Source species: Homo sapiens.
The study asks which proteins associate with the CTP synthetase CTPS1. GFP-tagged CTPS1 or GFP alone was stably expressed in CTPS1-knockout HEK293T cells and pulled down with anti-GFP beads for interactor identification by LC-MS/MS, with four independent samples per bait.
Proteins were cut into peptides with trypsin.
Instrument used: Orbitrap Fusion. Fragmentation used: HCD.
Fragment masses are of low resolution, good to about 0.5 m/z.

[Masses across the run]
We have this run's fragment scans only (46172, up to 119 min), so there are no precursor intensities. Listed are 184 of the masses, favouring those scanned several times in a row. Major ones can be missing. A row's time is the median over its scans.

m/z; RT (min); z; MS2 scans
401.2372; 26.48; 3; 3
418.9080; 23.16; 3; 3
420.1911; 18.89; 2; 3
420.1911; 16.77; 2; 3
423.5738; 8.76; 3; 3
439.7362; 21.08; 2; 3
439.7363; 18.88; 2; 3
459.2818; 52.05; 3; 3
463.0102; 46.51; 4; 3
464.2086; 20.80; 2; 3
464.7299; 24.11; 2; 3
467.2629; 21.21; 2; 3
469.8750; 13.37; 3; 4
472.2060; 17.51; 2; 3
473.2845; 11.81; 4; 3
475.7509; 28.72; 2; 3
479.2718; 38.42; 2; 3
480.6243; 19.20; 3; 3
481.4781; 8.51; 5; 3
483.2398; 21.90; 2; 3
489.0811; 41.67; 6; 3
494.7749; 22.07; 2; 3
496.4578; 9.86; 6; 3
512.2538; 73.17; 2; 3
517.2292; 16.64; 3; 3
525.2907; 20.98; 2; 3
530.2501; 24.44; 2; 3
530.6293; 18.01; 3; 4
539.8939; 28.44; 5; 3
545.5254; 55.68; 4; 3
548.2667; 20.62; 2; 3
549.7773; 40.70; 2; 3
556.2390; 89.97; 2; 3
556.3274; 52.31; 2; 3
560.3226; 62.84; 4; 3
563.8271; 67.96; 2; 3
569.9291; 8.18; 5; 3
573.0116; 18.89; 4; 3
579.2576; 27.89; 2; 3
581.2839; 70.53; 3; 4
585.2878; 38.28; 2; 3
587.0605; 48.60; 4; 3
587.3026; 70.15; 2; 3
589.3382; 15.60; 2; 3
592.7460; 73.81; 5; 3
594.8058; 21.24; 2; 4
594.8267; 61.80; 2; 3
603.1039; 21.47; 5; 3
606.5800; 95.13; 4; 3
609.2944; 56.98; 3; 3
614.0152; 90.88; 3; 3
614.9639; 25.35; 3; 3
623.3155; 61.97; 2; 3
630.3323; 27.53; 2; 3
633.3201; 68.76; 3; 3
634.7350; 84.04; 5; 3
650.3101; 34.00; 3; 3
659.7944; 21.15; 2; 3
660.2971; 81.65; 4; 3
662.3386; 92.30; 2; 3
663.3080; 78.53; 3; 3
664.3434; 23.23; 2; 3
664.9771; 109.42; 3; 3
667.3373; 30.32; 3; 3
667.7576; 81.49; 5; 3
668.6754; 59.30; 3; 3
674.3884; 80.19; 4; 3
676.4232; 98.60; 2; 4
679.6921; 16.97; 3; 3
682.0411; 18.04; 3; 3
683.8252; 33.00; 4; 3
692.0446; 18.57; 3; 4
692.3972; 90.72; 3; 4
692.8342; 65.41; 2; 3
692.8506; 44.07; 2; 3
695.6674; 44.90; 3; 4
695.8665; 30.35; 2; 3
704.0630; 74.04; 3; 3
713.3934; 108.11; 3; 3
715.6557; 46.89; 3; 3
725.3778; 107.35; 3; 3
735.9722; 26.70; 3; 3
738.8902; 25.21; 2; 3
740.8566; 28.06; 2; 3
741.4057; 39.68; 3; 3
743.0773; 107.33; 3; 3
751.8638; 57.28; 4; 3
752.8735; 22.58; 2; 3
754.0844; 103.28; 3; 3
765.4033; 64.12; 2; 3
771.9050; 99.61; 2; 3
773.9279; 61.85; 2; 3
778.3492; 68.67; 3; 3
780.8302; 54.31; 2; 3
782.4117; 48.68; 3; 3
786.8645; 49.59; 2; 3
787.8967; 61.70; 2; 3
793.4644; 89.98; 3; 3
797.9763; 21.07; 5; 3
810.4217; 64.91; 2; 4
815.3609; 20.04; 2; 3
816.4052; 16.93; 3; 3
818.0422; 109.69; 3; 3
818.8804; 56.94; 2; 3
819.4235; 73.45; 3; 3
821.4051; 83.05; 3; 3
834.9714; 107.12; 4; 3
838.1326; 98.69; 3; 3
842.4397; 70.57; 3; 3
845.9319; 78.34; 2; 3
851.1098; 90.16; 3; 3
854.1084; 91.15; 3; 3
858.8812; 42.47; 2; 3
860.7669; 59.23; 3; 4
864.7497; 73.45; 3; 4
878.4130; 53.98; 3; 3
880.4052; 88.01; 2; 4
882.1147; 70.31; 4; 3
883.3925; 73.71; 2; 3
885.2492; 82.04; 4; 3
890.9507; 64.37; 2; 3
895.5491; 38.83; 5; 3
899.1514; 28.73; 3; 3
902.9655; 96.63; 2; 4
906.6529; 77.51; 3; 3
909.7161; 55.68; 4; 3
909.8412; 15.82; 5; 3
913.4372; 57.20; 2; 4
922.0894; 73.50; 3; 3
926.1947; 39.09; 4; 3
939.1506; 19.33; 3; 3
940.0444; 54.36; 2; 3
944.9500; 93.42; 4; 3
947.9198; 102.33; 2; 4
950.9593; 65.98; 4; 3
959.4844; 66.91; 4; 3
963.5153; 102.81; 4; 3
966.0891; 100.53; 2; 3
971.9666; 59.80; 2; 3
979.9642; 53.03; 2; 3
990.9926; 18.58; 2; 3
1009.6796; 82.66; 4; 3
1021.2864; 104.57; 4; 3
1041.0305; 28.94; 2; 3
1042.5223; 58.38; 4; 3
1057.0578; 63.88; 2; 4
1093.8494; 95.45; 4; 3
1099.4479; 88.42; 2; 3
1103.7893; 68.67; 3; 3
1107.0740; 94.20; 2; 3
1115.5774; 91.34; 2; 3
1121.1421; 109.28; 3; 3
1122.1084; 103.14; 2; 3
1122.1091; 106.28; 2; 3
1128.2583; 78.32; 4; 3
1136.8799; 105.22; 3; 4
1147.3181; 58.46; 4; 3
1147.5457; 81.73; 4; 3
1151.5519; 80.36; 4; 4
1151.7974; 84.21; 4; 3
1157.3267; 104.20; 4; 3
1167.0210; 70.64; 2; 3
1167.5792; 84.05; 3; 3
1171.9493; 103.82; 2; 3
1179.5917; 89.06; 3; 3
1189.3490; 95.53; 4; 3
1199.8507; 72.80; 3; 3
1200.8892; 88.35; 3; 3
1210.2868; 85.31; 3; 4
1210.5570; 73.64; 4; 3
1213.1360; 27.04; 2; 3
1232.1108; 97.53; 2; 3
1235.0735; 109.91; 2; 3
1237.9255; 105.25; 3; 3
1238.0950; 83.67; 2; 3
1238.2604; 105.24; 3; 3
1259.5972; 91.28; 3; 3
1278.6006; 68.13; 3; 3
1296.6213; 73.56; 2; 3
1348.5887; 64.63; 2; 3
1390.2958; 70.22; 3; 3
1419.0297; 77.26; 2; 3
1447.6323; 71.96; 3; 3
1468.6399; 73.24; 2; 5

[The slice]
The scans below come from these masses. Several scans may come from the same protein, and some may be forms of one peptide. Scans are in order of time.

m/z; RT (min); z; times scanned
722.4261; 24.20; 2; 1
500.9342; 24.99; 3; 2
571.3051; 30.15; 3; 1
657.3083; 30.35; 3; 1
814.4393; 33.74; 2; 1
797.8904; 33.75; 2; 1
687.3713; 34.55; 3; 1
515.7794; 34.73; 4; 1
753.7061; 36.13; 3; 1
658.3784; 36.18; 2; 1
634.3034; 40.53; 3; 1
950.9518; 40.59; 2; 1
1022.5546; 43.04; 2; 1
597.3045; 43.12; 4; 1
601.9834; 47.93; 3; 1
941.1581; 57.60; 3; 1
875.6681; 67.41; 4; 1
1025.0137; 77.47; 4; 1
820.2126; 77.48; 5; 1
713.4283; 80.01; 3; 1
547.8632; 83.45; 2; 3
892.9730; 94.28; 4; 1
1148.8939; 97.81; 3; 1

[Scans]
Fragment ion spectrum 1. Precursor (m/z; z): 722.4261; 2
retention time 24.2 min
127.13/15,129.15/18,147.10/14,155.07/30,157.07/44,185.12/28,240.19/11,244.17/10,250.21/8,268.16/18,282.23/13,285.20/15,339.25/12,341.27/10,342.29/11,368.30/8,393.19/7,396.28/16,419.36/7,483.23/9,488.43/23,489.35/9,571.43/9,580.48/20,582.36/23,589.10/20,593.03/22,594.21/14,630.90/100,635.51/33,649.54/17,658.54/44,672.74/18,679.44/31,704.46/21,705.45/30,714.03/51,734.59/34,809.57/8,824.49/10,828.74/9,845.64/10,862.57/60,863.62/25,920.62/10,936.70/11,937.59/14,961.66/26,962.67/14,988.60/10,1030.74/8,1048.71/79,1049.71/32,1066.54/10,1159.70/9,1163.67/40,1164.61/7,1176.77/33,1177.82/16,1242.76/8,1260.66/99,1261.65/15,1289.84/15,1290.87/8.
Candidate: GPLQSVQVFGRKK
Estimated probability: 99%
Protein: Small ribosomal subunit protein uS9 (RPS16, P62249)
Fragment ions:
* 127.13 = a2
* 129.15 = y1-H2O
* 147.10 = y1
* 155.07 = b2
* 240.19 = a3
* 250.21 = b3-H2O
* 268.16 = b3
* 368.30 = a4
* 396.28 = b4
* 483.23 = b5
* 488.43 = y4
* 489.35 = y4 M+1
* 582.36 = b6
* 589.10 = y10++
* 635.51 = y5
* 649.54 = b12++
* 734.59 = y6
* 809.57 = b8
* 862.57 = y7
* 863.62 = y7 M+1
* 961.66 = y8
* 962.67 = y8 M+1
* 1030.74 = y9-H2O
* 1048.71 = y9
* 1049.71 = y9 M+1
* 1159.70 = y10-NH3
* 1176.77 = y10
* 1177.82 = y10 M+1
* 1289.84 = y11
* 1290.87 = y11 M+1

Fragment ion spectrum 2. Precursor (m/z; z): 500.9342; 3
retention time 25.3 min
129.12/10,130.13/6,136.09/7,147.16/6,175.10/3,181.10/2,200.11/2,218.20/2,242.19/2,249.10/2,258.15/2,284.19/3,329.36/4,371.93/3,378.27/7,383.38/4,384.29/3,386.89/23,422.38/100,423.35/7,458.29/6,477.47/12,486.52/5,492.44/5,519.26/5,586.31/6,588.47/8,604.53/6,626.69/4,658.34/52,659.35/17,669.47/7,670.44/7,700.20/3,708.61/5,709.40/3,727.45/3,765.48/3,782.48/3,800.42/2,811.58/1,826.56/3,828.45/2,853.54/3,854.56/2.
Candidate: WALM(ox)IDPQAQALK
Estimated probability: 50%
Protein: Dynein axonemal heavy chain 2 (DNAH2, Q9P225), if the peptide is right
Fragment ions:
* 129.12 = y1-H2O
* 147.16 = y1
* 242.19 = y2-H2O
* 258.15 = b2
* 378.27 = y7++
* 422.38 = b7++
* 477.47 = b8-H2O++
* 492.44 = y9++
* 658.34 = y6 or y12++

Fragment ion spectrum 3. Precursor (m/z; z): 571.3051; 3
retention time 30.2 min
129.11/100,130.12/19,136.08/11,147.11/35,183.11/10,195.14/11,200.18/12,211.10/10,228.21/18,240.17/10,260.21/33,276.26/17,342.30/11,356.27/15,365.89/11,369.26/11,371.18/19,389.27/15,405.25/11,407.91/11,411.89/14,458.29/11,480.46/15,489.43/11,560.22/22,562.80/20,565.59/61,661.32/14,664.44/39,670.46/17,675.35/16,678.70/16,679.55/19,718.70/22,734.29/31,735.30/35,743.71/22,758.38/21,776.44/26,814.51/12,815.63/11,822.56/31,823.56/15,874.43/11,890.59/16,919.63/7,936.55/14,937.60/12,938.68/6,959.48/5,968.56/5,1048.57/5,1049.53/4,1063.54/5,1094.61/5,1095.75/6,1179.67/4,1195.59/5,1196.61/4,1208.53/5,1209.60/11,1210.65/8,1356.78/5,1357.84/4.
Candidate: KVQFDGTNSAFKELK
Estimated probability: 99%
Protein: Cytoskeleton-associated protein 2 (CKAP2, Q8WWK9)
Fragment ions:
* 129.11 = y1-H2O
* 147.11 = y1
* 195.14 = y3++
* 200.18 = a2
* 211.10 = b2-NH3
* 228.21 = b2
* 260.21 = y2
* 356.27 = b3
* 365.89 = y10+++
* 371.18 = y3-H2O
* 389.27 = y3
* 411.89 = y7++
* 480.46 = b9-H2O++
* 489.43 = b9++
* 565.59 = precursor-H2O+++
* 664.44 = y5
* 675.35 = b6
* 678.70 = y12++
* 735.30 = y6
* 758.38 = b7-H2O
* 776.44 = b7
* 822.56 = y7
* 823.56 = y7 M+1
* 890.59 = b8
* 936.55 = y8
* 959.48 = b9-H2O
* 1048.57 = b10
* 1049.53 = b10 M+1
* 1094.61 = y10
* 1195.59 = b11
* 1196.61 = b11 M+1
* 1209.60 = y11
* 1210.65 = y11 M+1
* 1356.78 = y12
* 1357.84 = y12 M+1

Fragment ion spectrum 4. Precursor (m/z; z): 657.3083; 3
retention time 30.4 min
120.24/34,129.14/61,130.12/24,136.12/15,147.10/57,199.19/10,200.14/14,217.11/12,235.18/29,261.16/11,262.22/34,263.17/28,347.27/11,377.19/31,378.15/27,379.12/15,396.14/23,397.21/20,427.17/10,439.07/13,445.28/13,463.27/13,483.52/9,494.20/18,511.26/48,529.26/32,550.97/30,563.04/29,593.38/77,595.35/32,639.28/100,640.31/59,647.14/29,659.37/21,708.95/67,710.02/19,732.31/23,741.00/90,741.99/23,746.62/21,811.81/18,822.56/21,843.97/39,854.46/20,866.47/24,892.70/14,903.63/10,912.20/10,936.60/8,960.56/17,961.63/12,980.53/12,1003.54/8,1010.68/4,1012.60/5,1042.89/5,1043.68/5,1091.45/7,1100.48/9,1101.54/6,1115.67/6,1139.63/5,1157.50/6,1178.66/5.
Candidate: FDNIGM(ox)NAMANKDNASLK
Estimated probability: 65%
Also possible: FDNIGMNAM(ox)ANKDNASLK 30%
The doubt is over which residue is modified.
Protein: CCAAT/enhancer-binding protein zeta (CEBPZ, Q03701)
Fragment ions (best match):
* 120.24 = immonium F
* 129.14 = y1-H2O
* 147.10 = y1
* 235.18 = a2
* 347.27 = y3
* 377.19 = b3
* 445.28 = y8++
* 529.26 = b5-H2O
* 639.28 = y12++
* 647.14 = y6
* 741.00 = y14++
* 854.46 = y16++
* 912.20 = y17++
* 960.56 = y9
* 961.63 = y9 M+1
* 1010.68 = b9
* 1091.45 = y10
* 1178.66 = b11-NH3

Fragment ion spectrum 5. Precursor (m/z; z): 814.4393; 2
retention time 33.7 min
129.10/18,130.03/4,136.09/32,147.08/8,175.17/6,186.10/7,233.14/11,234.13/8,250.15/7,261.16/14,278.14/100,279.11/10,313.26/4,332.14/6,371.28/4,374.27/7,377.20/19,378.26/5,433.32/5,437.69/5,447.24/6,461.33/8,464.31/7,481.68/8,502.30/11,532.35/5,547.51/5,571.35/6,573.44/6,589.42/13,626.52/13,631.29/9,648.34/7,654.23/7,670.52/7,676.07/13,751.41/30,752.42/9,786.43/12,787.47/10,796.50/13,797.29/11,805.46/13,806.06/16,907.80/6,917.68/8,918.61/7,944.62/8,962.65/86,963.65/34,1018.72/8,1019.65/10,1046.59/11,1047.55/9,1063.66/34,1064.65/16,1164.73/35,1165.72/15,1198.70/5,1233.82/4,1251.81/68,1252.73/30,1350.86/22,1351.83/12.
Candidate: YNVSTTPYLQSVKK
Estimated probability: 99%
Protein: Cytoskeleton-associated protein 2 (CKAP2, Q8WWK9)
Fragment ions:
* 129.10 = y1-H2O
* 147.08 = y1
* 250.15 = a2
* 261.16 = b2-NH3
* 278.14 = b2
* 374.27 = y3
* 377.20 = b3
* 378.26 = b3 M+1
* 433.32 = y7++
* 447.24 = b4-NH3
* 461.33 = y4
* 464.31 = b4
* 532.35 = y9++
* 571.35 = y5-H2O
* 589.42 = y5
* 626.52 = y11++
* 648.34 = b6-H2O
* 676.07 = y12++
* 805.46 = precursor-H2O++
* 944.62 = y8-H2O
* 962.65 = y8
* 963.65 = y8 M+1
* 1046.59 = y9-NH3
* 1047.55 = y9-NH3 M+1
* 1063.66 = y9
* 1064.65 = y9 M+1
* 1164.73 = y10
* 1165.72 = y10 M+1
* 1233.82 = y11-H2O
* 1251.81 = y11
* 1252.73 = y11 M+1
* 1350.86 = y12
* 1351.83 = y12 M+1

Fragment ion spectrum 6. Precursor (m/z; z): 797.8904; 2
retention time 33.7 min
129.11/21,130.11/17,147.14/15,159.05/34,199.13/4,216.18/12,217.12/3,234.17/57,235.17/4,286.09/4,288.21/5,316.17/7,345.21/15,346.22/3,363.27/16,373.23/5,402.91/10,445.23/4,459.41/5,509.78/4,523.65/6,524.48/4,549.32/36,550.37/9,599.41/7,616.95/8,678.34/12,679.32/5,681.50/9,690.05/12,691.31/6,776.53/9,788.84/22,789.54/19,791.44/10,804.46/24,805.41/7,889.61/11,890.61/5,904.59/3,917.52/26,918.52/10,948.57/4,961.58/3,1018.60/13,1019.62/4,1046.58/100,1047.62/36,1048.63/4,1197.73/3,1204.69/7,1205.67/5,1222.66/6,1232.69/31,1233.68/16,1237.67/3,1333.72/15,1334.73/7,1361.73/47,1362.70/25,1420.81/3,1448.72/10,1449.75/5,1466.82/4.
Candidate: SERSSSGLLEWESK
Estimated probability: 99%
Protein: Heterogeneous nuclear ribonucleoprotein L (HNRNPL, P14866)
Fragment ions:
* 129.11 = y1-H2O
* 147.14 = y1
* 159.05 = immonium W
* 199.13 = b2-H2O
* 216.18 = y2-H2O
* 234.17 = y2
* 345.21 = a3 or y3-H2O
* 363.27 = y3
* 373.23 = b3
* 402.91 = b8++
* 459.41 = b9++
* 549.32 = y4
* 550.37 = y4 M+1
* 616.95 = b11++
* 678.34 = y5
* 679.32 = y5 M+1
* 690.05 = y12++
* 691.31 = b7
* 788.84 = precursor-H2O++
* 791.44 = y6
* 804.46 = b8
* 805.41 = b8 M+1
* 904.59 = y7
* 917.52 = b9
* 918.52 = b9 M+1
* 961.58 = y8
* 1018.60 = a10
* 1046.58 = b10
* 1047.62 = b10 M+1
* 1222.66 = y11
* 1232.69 = b11
* 1233.68 = b11 M+1
* 1333.72 = a12
* 1361.73 = b12
* 1362.70 = b12 M+1
* 1420.81 = a13
* 1448.72 = b13
* 1449.75 = b13 M+1

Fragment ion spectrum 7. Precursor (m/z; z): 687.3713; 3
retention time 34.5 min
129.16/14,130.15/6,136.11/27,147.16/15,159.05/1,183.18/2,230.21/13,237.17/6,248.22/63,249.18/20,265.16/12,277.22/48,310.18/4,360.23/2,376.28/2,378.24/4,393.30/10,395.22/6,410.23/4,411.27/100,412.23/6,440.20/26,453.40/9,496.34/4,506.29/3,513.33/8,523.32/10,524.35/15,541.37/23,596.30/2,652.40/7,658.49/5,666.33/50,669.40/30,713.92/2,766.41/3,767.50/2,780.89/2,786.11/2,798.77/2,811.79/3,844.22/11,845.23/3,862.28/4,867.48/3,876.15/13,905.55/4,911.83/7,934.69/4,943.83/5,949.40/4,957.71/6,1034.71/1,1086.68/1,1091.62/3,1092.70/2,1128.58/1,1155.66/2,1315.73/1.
Candidate: VNGRPLEM(ox)IEPRTLQYK
Estimated probability: 99%
Protein: Small ribosomal subunit protein uS9 (RPS16, P62249)
Fragment ions:
* 129.16 = y1-H2O
* 136.11 = immonium Y
* 147.16 = y1
* 310.18 = y2
* 410.23 = b4-NH3
* 453.40 = y7++
* 496.34 = a5
* 506.29 = b5-H2O
* 524.35 = b5
* 652.40 = y5
* 766.41 = b7
* 876.15 = b15++
* 905.55 = y7
* 957.71 = b16++
* 1034.71 = y8
* 1155.66 = b10

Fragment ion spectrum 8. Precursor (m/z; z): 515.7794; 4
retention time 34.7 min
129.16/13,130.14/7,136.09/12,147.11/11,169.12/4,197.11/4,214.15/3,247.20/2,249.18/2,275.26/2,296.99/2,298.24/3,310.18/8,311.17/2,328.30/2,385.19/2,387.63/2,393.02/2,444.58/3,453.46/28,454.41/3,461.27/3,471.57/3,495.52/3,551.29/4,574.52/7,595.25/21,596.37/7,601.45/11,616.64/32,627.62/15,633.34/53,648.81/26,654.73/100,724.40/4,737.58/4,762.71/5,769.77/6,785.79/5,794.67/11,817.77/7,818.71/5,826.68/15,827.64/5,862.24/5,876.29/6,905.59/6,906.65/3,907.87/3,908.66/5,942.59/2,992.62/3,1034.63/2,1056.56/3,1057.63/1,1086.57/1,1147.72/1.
The same neutral mass as scan 7, at another charge and at about the same time. Shared peaks include that scan's b15++, y1, y2, y7, y7++ and y8.
Candidate: VNGRPLEM(ox)IEPRTLQYK
Estimated probability: 99%
Protein: Small ribosomal subunit protein uS9 (RPS16, P62249)
Fragment ions:
* 129.16 = y1-H2O
* 136.09 = immonium Y
* 147.11 = y1
* 197.11 = b2-NH3
* 214.15 = b2
* 310.18 = y2
* 453.46 = y7++
* 551.29 = y4
* 574.52 = y9++
* 616.64 = y15+++
* 648.81 = y16-NH3+++ or y16-H2O+++
* 654.73 = y16+++
* 817.77 = y13++
* 876.29 = b15++
* 905.59 = y7
* 906.65 = y7 M+1
* 1034.63 = y8
* 1147.72 = y9

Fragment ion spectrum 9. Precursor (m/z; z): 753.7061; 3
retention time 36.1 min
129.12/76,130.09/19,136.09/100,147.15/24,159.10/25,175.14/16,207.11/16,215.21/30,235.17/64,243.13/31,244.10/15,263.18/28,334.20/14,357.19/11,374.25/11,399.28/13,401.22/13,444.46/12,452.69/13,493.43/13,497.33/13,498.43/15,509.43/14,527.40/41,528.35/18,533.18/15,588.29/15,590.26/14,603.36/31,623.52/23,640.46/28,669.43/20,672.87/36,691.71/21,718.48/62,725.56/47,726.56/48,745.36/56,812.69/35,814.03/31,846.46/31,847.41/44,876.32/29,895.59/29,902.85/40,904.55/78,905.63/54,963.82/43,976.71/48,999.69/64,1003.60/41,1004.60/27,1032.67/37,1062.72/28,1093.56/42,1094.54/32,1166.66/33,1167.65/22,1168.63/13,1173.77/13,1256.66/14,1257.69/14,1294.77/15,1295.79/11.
Candidate: KVYASSGDGEVYVWDVNSRK
Estimated probability: 90%
Protein: U3 small nucleolar RNA-associated protein 18 homolog (UTP18, Q9Y5J1)
Fragment ions:
* 129.12 = y1-H2O
* 136.09 = immonium Y
* 147.15 = y1
* 159.10 = immonium W
* 374.25 = b3-NH3
* 603.36 = y5
* 669.43 = b13-H2O++
* 718.48 = y6
* 726.56 = y12++
* 812.69 = y14++
* 904.55 = y7
* 905.63 = y7 M+1
* 1003.60 = y8
* 1004.60 = y8 M+1
* 1093.56 = b11
* 1094.54 = b11 M+1
* 1166.66 = y9
* 1167.65 = y9 M+1
* 1256.66 = b12
* 1257.69 = b12 M+1

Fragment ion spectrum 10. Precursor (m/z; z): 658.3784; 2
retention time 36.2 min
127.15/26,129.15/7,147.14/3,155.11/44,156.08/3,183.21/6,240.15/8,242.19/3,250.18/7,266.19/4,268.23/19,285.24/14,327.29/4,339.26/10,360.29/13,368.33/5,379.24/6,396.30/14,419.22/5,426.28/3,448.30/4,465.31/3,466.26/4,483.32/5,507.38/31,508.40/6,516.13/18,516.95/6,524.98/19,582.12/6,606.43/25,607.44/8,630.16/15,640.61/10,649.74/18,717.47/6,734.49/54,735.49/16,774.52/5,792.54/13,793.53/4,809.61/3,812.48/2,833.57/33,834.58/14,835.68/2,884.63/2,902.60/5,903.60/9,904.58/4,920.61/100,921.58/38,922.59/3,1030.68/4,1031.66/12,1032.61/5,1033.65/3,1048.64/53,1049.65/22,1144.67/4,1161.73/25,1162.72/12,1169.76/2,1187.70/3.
Relative to scan 1, the neutral mass is about 128.10 Da lighter. Recurring here: that scan's b2, b3, b4, b5, b8 and y1. Moved by the same mass: scan 1's y4 to 360.29 (y3 here), y5 to 507.38 (y4 here), y6 to 606.43 (y5 here), y7 to 734.49 (y6 here), y8 to 833.57 (y7 here).
Candidate: GPLQSVQVFGRK
Estimated probability: 99%
Protein: Small ribosomal subunit protein uS9 (RPS16, P62249)
Fragment ions:
* 127.15 = a2
* 129.15 = y1-H2O
* 147.14 = y1
* 155.11 = b2
* 240.15 = a3
* 250.18 = b3-H2O
* 268.23 = b3
* 285.24 = y2-H2O
* 360.29 = y3
* 368.33 = a4
* 379.24 = b4-NH3
* 396.30 = b4
* 465.31 = b5-H2O
* 466.26 = b5-NH3
* 483.32 = b5
* 507.38 = y4
* 508.40 = y4 M+1
* 524.98 = y9++
* 606.43 = y5
* 607.44 = y5 M+1
* 630.16 = y11++
* 649.74 = precursor-H2O++
* 717.47 = y6-NH3
* 734.49 = y6
* 735.49 = y6 M+1
* 792.54 = b8-NH3
* 793.53 = b8-NH3 M+1
* 809.61 = b8
* 833.57 = y7
* 834.58 = y7 M+1
* 902.60 = y8-H2O
* 903.60 = y8-NH3
* 904.58 = y8-NH3 M+1
* 920.61 = y8
* 921.58 = y8 M+1
* 1030.68 = y9-H2O
* 1031.66 = y9-NH3
* 1032.61 = y9-NH3 M+1
* 1048.64 = y9
* 1049.65 = y9 M+1
* 1144.67 = y10-NH3
* 1161.73 = y10
* 1162.72 = y10 M+1
* 1169.76 = b11

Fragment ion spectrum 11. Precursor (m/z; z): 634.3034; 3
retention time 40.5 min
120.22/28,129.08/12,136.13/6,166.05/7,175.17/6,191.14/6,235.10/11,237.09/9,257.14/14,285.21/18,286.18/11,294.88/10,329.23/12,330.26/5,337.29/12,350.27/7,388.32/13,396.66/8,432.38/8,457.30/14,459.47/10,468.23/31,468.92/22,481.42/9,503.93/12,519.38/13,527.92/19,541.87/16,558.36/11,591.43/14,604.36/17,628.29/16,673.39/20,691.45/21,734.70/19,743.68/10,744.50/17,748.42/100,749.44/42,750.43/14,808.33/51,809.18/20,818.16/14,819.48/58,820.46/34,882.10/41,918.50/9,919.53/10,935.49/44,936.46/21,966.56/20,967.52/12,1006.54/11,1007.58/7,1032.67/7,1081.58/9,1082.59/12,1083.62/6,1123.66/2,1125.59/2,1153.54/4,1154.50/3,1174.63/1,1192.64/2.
Candidate: RKGTDDFDFAGSFQGPR
Estimated probability: 99%
Protein: CCAAT/enhancer-binding protein zeta (CEBPZ, Q03701)
Fragment ions:
* 120.22 = immonium F
* 129.08 = a1
* 175.17 = y1
* 285.21 = b2
* 329.23 = y3
* 337.29 = b6++
* 457.30 = y4
* 459.47 = b8-H2O++
* 468.23 = b8++
* 558.36 = b5
* 604.36 = y5
* 673.39 = b6
* 691.45 = y6
* 748.42 = y7
* 749.44 = y7 M+1
* 819.48 = y8
* 918.50 = b8-NH3
* 935.49 = b8
* 936.46 = b8 M+1
* 966.56 = y9
* 967.52 = y9 M+1
* 1081.58 = y10
* 1082.59 = b9
* 1083.62 = b9 M+1
* 1153.54 = b10
* 1154.50 = b10 M+1
* 1192.64 = b11-H2O

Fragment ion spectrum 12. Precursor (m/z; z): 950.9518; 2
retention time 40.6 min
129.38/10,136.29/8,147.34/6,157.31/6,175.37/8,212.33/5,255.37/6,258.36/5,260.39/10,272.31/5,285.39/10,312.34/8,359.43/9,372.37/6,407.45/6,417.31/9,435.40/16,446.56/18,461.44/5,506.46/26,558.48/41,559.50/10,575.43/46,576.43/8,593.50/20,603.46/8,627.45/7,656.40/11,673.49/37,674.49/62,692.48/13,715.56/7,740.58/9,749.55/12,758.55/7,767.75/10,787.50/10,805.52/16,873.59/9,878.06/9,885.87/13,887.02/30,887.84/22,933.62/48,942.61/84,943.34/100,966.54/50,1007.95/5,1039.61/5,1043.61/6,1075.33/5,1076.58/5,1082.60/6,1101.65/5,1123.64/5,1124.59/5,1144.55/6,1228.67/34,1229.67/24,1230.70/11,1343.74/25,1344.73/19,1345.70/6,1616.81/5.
The same neutral mass as scan 11, at another charge and at about the same time. Recurring here: that scan's b2, b5, b6, b9, y1 and y9.
Candidate: RKGTDDFDFAGSFQGPR
Estimated probability: 90%
Protein: CCAAT/enhancer-binding protein zeta (CEBPZ, Q03701)
Fragment ions:
* 129.38 = a1
* 157.31 = y1-H2O
* 175.37 = y1
* 255.37 = y2-NH3
* 272.31 = y2
* 285.39 = b2
* 312.34 = y3-NH3
* 558.48 = b5
* 559.50 = b5 M+1
* 656.40 = b6-NH3
* 673.49 = b6
* 674.49 = y6-NH3
* 966.54 = y9
* 1082.60 = b9
* 1228.67 = y11
* 1229.67 = y11 M+1
* 1343.74 = y12
* 1344.73 = y12 M+1
* 1616.81 = y15

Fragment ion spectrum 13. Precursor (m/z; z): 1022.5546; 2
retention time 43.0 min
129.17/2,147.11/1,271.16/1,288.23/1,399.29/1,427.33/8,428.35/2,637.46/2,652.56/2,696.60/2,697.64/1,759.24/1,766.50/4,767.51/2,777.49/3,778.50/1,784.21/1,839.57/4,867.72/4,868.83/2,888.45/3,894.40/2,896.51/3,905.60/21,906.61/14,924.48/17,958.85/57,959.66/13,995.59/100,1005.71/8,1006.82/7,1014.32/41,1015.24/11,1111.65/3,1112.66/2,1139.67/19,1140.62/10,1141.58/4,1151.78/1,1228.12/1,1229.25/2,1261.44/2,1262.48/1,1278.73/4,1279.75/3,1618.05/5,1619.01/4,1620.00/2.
Relative to scan 7, this peptide measures about 16.00 Da lighter. The peaks in common include scan 7's b7, y1, y5 and y7. Shifted by that mass: that scan's b10 to 1139.67.
Candidate: VNGRPLEMIEPRTLQYK
Estimated probability: 99%
Protein: Small ribosomal subunit protein uS9 (RPS16, P62249)
Fragment ions:
* 129.17 = y1-H2O
* 147.11 = y1
* 427.33 = b4
* 428.35 = b4 M+1
* 637.46 = b6
* 652.56 = y5
* 766.50 = b7
* 767.51 = b7 M+1
* 888.45 = y7-NH3
* 905.60 = y7
* 906.61 = y7 M+1
* 1111.65 = a10
* 1139.67 = b10
* 1140.62 = b10 M+1
* 1278.73 = y10
* 1279.75 = y10 M+1
* 1618.05 = y13
* 1619.01 = y13 M+1

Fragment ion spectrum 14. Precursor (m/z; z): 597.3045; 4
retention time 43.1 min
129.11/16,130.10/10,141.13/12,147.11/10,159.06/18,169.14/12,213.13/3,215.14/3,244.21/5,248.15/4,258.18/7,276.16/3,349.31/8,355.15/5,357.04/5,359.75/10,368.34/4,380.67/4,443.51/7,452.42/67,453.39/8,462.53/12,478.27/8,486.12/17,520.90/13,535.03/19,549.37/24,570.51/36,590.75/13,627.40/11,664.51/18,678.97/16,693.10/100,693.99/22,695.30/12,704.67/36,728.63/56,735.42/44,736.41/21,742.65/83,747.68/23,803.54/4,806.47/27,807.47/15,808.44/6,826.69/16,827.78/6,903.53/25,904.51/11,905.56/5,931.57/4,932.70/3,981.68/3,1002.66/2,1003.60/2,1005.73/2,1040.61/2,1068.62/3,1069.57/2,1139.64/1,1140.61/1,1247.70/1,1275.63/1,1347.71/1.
Candidate: RLKEEFQHAMGGVPAWAETTK
Estimated probability: 99%
Protein: U3 small nucleolar RNA-associated protein 18 homolog (UTP18, Q9Y5J1)
Fragment ions:
* 129.11 = a1 or y1-H2O
* 147.11 = y1
* 159.06 = immonium W
* 248.15 = y2
* 349.31 = y3
* 368.34 = y6++
* 452.42 = y8++
* 462.53 = b12+++
* 478.27 = y4
* 486.12 = y14+++
* 535.03 = b8++
* 549.37 = y5
* 570.51 = b9++
* 664.51 = b11++
* 693.10 = b12++
* 728.63 = y14++
* 735.42 = y6
* 736.41 = y6 M+1
* 742.65 = b13++
* 747.68 = b20+++
* 803.54 = b6
* 806.47 = y7
* 807.47 = y7 M+1
* 826.69 = b15++
* 903.53 = y8
* 904.51 = y8 M+1
* 931.57 = b7
* 1002.66 = y9
* 1068.62 = b8
* 1069.57 = b8 M+1
* 1139.64 = b9
* 1140.61 = b9 M+1
* 1247.70 = y12

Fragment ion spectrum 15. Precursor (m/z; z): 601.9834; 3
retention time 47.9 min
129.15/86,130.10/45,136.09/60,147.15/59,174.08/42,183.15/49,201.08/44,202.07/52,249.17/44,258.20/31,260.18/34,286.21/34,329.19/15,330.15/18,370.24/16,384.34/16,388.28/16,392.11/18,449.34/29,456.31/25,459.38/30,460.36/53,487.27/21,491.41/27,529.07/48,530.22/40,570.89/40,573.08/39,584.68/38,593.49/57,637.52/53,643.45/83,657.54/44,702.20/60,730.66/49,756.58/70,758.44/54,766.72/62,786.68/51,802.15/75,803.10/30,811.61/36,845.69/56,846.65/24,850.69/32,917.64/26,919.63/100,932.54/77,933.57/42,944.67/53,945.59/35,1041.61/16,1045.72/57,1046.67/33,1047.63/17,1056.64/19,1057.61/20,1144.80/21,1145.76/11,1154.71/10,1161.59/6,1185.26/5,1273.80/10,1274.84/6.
Candidate: NSAEEEVLSSEKQLIK
Estimated probability: 98%
Protein: PHD finger protein 14 (PHF14, O94880)
Fragment ions:
* 129.15 = y1-H2O
* 147.15 = y1
* 174.08 = a2
* 202.07 = b2
* 260.18 = y2
* 573.08 = y10++
* 637.52 = y11++
* 702.20 = y12++
* 758.44 = y6
* 766.72 = y13++
* 802.15 = y14++
* 845.69 = y15++
* 932.54 = y8
* 933.57 = y8 M+1
* 1045.72 = y9
* 1046.67 = y9 M+1
* 1144.80 = y10
* 1145.76 = y10 M+1
* 1273.80 = y11
* 1274.84 = y11 M+1

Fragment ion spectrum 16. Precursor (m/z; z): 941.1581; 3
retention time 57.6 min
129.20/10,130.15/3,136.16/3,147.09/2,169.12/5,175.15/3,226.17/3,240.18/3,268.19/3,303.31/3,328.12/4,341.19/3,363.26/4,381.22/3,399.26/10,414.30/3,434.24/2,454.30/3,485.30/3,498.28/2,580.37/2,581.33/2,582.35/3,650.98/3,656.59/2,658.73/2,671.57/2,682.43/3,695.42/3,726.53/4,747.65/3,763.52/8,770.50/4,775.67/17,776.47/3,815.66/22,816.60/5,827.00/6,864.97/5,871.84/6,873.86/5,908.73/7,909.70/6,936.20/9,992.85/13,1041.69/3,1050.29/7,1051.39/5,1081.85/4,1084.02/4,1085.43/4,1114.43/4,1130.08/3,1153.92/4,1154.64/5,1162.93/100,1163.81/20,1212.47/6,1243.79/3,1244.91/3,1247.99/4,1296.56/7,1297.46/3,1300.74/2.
Candidate: (ac)-STPAVPQDLQLPPSQRAQSAFKEQR
Estimated probability: 99%
Protein: Cytoskeleton-associated protein 2 (CKAP2, Q8WWK9)
Fragment ions:
* 175.15 = y1
* 303.31 = y2
* 328.12 = b3
* 399.26 = b4
* 498.28 = b5
* 775.67 = y20+++
* 815.66 = y14++
* 936.20 = y16++
* 992.85 = y17++
* 1050.29 = y18++
* 1162.93 = y20++

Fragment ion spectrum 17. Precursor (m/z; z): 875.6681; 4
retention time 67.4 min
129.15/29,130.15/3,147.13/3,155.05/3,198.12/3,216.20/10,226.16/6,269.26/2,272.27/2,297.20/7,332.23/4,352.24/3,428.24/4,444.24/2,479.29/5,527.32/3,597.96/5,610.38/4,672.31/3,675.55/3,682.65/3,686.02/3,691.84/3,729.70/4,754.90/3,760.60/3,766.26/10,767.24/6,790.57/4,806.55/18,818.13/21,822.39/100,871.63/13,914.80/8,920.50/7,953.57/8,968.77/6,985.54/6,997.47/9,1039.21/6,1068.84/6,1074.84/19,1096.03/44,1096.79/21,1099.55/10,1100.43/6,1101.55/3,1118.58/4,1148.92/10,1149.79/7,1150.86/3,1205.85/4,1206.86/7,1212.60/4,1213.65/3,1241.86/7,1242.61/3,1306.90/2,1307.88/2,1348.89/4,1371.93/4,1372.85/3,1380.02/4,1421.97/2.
Candidate: SKPGAAM(ox)VEMADGYAVDRAITHLNNNFMFGQK
Estimated probability: 90%
Also possible: SKPGAAMVEM(ox)ADGYAVDRAITHLNNNFMFGQK 10%
The doubt is over which residue is modified.
Protein: Heterogeneous nuclear ribonucleoprotein L (HNRNPL, P14866)
Fragment ions (best match):
* 129.15 = y1-H2O
* 147.13 = y1
* 198.12 = b2-H2O
* 216.20 = b2
* 332.23 = y3
* 352.24 = b4-H2O
* 444.24 = b9++
* 479.29 = y4
* 610.38 = y5
* 675.55 = y11++
* 766.26 = y20+++
* 818.13 = y14++
* 822.39 = y22-H2O+++
* 953.57 = y16++
* 985.54 = y8
* 1099.55 = y9
* 1100.43 = y9 M+1
* 1148.92 = y20++
* 1212.60 = y10
* 1213.65 = y10 M+1
* 1241.86 = y22++
* 1371.93 = y24++

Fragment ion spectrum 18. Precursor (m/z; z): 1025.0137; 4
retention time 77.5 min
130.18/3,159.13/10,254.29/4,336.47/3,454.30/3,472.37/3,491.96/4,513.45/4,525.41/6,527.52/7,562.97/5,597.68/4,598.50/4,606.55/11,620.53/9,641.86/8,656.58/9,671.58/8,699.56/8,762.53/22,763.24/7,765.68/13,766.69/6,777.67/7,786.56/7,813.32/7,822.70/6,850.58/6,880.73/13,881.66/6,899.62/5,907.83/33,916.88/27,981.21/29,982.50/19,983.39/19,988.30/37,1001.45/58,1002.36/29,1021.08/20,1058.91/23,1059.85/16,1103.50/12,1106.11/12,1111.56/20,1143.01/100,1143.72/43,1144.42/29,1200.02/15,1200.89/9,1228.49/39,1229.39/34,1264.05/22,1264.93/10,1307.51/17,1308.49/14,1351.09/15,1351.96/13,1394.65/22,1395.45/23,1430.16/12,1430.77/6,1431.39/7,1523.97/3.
Candidate: RPEAAKEEAAWASSSAGNPADGLATEPESVFALDVLRQR
Estimated probability: 98%
Protein: Surfeit locus protein 6 (SURF6, O75683)
Fragment ions:
* 159.13 = immonium W
* 254.29 = b2
* 336.47 = y5++
* 454.30 = b4
* 491.96 = b9++
* 525.41 = b5
* 527.52 = b10++
* 620.53 = b11++
* 671.58 = y5
* 765.68 = y13++
* 850.58 = b17++
* 880.73 = y15++
* 899.62 = y7
* 907.83 = b18++
* 982.50 = b9
* 988.30 = b30-H2O+++
* 1001.45 = y18++
* 1058.91 = y19++
* 1106.11 = y32+++
* 1143.01 = y21++ or b34+++
* 1200.02 = y22++
* 1228.49 = y23++
* 1264.05 = y24++
* 1307.51 = y25++
* 1351.09 = y26++
* 1394.65 = y27++
* 1430.16 = y28++

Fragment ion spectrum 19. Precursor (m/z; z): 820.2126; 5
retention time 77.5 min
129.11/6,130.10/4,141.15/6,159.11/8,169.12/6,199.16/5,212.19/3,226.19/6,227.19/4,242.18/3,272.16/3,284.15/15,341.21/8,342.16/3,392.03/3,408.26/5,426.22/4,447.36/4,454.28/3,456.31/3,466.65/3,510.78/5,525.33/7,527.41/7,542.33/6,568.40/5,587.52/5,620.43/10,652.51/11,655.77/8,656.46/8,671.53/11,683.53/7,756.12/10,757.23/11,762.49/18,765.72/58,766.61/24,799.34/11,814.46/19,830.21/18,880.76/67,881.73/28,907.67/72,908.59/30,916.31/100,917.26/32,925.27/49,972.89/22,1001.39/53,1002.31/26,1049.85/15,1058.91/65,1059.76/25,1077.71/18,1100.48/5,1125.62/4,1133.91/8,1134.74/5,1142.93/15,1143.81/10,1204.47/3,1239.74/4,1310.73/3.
Same neutral mass as scan 18, in a different charge state and at about the same time. The peaks in common include that scan's b10++, b11++, b18++, y5, y13++, y15++, y18++ and y19++.
Candidate: RPEAAKEEAAWASSSAGNPADGLATEPESVFALDVLRQR
Estimated probability: 90%
Protein: Surfeit locus protein 6 (SURF6, O75683)
Fragment ions:
* 129.11 = a1
* 159.11 = immonium W
* 226.19 = a2
* 426.22 = a4
* 454.28 = b4
* 456.31 = b8++
* 525.33 = b5
* 527.41 = b10++
* 620.43 = b11++
* 652.51 = y11++
* 671.53 = y5
* 762.49 = y21+++
* 765.72 = y13++
* 830.21 = y14++
* 880.76 = y15++
* 907.67 = b18++
* 916.31 = y16++
* 972.89 = y17++
* 1001.39 = y18++
* 1049.85 = y19-H2O++ or y19-NH3++
* 1058.91 = y19++
* 1077.71 = b22++
* 1133.91 = b23++ or y21-H2O++
* 1142.93 = y21++ or b34+++
* 1239.74 = b11
* 1310.73 = b12

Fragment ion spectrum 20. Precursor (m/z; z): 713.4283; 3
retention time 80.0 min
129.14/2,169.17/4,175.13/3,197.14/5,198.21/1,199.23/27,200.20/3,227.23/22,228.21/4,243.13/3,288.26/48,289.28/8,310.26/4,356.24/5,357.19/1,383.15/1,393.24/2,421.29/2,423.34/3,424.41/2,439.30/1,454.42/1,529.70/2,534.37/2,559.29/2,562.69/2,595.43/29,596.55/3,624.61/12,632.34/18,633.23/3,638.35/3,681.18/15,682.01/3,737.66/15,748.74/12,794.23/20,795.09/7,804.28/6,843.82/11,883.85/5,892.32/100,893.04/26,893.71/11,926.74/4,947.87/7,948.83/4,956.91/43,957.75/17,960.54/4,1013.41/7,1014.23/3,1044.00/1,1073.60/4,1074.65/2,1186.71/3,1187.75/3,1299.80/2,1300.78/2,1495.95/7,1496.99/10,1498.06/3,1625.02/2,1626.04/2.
Candidate: LLEPVLLLGKERFAGVDIR
Estimated probability: 99%
Protein: Small ribosomal subunit protein uS9 (RPS16, P62249)
Fragment ions:
* 175.13 = y1
* 199.23 = a2
* 227.23 = b2
* 288.26 = y2
* 356.24 = b3
* 357.19 = b3 M+1
* 559.29 = y5
* 624.61 = y11++
* 632.34 = y17-H2O+++
* 638.35 = y17+++
* 681.18 = y12++
* 737.66 = y13++
* 794.23 = y14++
* 843.82 = y15++
* 892.32 = y16++
* 956.91 = y17++
* 1013.41 = y18++

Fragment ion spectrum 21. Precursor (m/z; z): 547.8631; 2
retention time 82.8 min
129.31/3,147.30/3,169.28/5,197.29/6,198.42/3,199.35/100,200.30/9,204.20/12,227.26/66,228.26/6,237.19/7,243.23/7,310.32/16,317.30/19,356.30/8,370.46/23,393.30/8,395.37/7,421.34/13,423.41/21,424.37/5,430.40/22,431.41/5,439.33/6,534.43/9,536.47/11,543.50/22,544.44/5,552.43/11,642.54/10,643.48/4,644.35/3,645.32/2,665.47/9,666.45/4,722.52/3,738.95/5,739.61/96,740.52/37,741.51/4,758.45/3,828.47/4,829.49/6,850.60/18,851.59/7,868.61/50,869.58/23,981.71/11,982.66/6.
Against scan 20, the neutral mass is about 1043.55 Da lighter. Recurring here: that scan's b2 and b3. Shifted by that mass, divided by the ion's charge: scan 20's y16++ to 370.46 (y7++ here).
Candidate: LLEPVLLLGK
Estimated probability: 99%
Protein: Small ribosomal subunit protein uS9 (RPS16, P62249)
Fragment ions:
* 147.30 = y1
* 199.35 = a2
* 204.20 = y2
* 227.26 = b2
* 317.30 = y3
* 356.30 = b3
* 370.46 = y7++
* 430.40 = y4
* 431.41 = y4 M+1
* 534.43 = b5-H2O
* 543.50 = y5
* 544.44 = y5 M+1
* 552.43 = b5
* 642.54 = y6
* 643.48 = y6 M+1
* 665.47 = b6
* 666.45 = b6 M+1
* 722.52 = y7-NH3
* 739.61 = y7
* 740.52 = y7 M+1
* 850.60 = y8-H2O
* 868.61 = y8
* 869.58 = y8 M+1
* 981.71 = y9
* 982.66 = y9 M+1

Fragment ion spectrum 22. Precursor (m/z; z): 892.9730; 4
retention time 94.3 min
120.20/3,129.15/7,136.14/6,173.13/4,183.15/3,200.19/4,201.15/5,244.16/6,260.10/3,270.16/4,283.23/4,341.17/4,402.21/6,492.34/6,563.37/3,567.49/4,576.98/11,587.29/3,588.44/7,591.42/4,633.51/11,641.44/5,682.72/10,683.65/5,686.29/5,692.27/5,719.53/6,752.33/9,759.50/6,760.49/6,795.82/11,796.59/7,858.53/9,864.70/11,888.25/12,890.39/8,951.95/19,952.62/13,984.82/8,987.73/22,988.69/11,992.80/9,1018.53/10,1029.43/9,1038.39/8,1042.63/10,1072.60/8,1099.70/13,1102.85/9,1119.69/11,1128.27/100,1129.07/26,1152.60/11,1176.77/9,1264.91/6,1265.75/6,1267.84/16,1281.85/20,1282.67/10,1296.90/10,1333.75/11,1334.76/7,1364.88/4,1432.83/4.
Candidate: ISSVQFHPGAQIVMVAGLDNAVSLFQVDGKTNPK picked at isotope +1
Estimated probability: 90%
Protein: U3 small nucleolar RNA-associated protein 18 homolog (UTP18, Q9Y5J1)
Fragment ions:
* 120.20 = immonium F
* 129.15 = y1-H2O
* 173.13 = a2
* 183.15 = b2-H2O
* 201.15 = b2
* 244.16 = y2
* 260.10 = a3
* 270.16 = b3-H2O
* 341.17 = y3-NH3
* 567.49 = y10++
* 576.98 = b11++
* 587.29 = y5
* 633.51 = b12++
* 682.72 = b13++
* 752.33 = y14++
* 759.50 = y7
* 858.53 = y8
* 888.25 = precursor-H2O++++
* 951.95 = y18++
* 987.73 = y19++
* 1102.85 = y21++
* 1333.75 = y12
* 1334.76 = y12 M+1
* 1364.88 = b13
* 1432.83 = y13

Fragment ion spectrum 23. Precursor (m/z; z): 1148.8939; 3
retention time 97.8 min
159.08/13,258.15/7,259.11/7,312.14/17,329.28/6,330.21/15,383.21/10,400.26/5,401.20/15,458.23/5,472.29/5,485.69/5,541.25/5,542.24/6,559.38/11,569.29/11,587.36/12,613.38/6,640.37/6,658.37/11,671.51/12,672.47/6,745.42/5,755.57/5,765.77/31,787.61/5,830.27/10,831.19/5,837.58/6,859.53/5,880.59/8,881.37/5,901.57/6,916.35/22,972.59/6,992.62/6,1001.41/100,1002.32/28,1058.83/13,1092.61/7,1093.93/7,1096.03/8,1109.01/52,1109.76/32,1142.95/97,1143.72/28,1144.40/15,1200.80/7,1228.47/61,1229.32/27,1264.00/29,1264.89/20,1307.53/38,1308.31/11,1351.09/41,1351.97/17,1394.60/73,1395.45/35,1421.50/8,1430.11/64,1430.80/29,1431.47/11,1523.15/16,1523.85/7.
Against scan 18, this peptide measures about 652.37 Da lighter. Shared peaks include that scan's y18++, y19++, y23++, y24++, y25++, y26++, y27++ and y28++. Shifted by that mass: that scan's b9 to 330.21 (b3 here).
Candidate: EEAAWASSSAGNPADGLATEPESVFALDVLRQR
Estimated probability: 99%
Protein: Surfeit locus protein 6 (SURF6, O75683)
Fragment ions:
* 159.08 = immonium W
* 312.14 = b3-H2O
* 330.21 = b3
* 383.21 = b4-H2O
* 401.20 = b4
* 559.38 = y9++ or a5
* 569.29 = b5-H2O
* 587.36 = b5
* 640.37 = b6-H2O
* 658.37 = b6
* 671.51 = y5
* 672.47 = y5 M+1
* 745.42 = b7
* 765.77 = y13++
* 830.27 = y14++
* 880.59 = y15++
* 916.35 = y16++
* 1001.41 = y18++
* 1058.83 = y19++
* 1093.93 = y20++
* 1144.40 = b12-NH3
* 1228.47 = y23++
* 1264.00 = y24++
* 1307.53 = y25++
* 1351.09 = y26++
* 1394.60 = y27++
* 1430.11 = y28++
* 1523.15 = y29++

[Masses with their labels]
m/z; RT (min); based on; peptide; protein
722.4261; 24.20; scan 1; GPLQSVQVFGRKK; RPS16
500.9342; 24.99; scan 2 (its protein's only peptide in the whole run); WALM(ox)IDPQAQALK (uncertain); DNAH2, if the peptide is right (rests on one peptide)
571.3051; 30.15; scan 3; KVQFDGTNSAFKELK; CKAP2
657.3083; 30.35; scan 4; FDNIGM(ox)NAMANKDNASLK (site uncertain); CEBPZ
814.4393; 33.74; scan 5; YNVSTTPYLQSVKK; CKAP2
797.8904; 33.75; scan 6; SERSSSGLLEWESK; HNRNPL
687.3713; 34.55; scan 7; VNGRPLEM(ox)IEPRTLQYK; RPS16
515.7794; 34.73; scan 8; VNGRPLEM(ox)IEPRTLQYK; RPS16
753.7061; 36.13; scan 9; KVYASSGDGEVYVWDVNSRK; UTP18
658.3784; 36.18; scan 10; GPLQSVQVFGRK; RPS16
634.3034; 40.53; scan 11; RKGTDDFDFAGSFQGPR; CEBPZ
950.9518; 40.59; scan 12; RKGTDDFDFAGSFQGPR; CEBPZ
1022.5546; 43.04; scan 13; VNGRPLEMIEPRTLQYK; RPS16
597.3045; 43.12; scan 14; RLKEEFQHAMGGVPAWAETTK; UTP18
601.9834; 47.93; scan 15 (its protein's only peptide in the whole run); NSAEEEVLSSEKQLIK; PHF14 (rests on one peptide)
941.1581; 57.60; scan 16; (ac)-STPAVPQDLQLPPSQRAQSAFKEQR; CKAP2
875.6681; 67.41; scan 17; SKPGAAM(ox)VEMADGYAVDRAITHLNNNFMFGQK (site uncertain); HNRNPL
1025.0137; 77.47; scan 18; RPEAAKEEAAWASSSAGNPADGLATEPESVFALDVLRQR; SURF6
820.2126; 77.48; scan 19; RPEAAKEEAAWASSSAGNPADGLATEPESVFALDVLRQR; SURF6
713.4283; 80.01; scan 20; LLEPVLLLGKERFAGVDIR; RPS16
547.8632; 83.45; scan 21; LLEPVLLLGK; RPS16
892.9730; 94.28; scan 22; ISSVQFHPGAQIVMVAGLDNAVSLFQVDGKTNPK picked at isotope +1; UTP18
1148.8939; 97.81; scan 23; EEAAWASSSAGNPADGLATEPESVFALDVLRQR; SURF6

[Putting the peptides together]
- Scans 1, 7, 8, 10, 13, 20 and 21: 5 peptides of Small ribosomal subunit protein uS9 (RPS16, P62249). These scans cover residues 5-17 and 34-69 of its 146 residues.
- Scans 3, 5 and 16: 3 peptides of Cytoskeleton-associated protein 2 (CKAP2, Q8WWK9). These scans cover residues 2-26 and 592-620 of its 683 residues.
- Scans 4, 11 and 12: 2 peptides of CCAAT/enhancer-binding protein zeta (CEBPZ, Q03701). These scans cover residues 948-964 and 994-1011 of its 1054 residues.
- Scans 6 and 17: 2 peptides of Heterogeneous nuclear ribonucleoprotein L (HNRNPL, P14866). These scans cover residues 417-448 and 539-552 of its 589 residues.
- Scans 9, 14 and 22: 3 peptides of U3 small nucleolar RNA-associated protein 18 homolog (UTP18, Q9Y5J1). These scans cover residues 181-201, 254-287 and 396-415 of its 556 residues.
- Scans 18, 19 and 23: 2 peptides of Surfeit locus protein 6 (SURF6, O75683). These scans cover residues 82-120 of its 361 residues.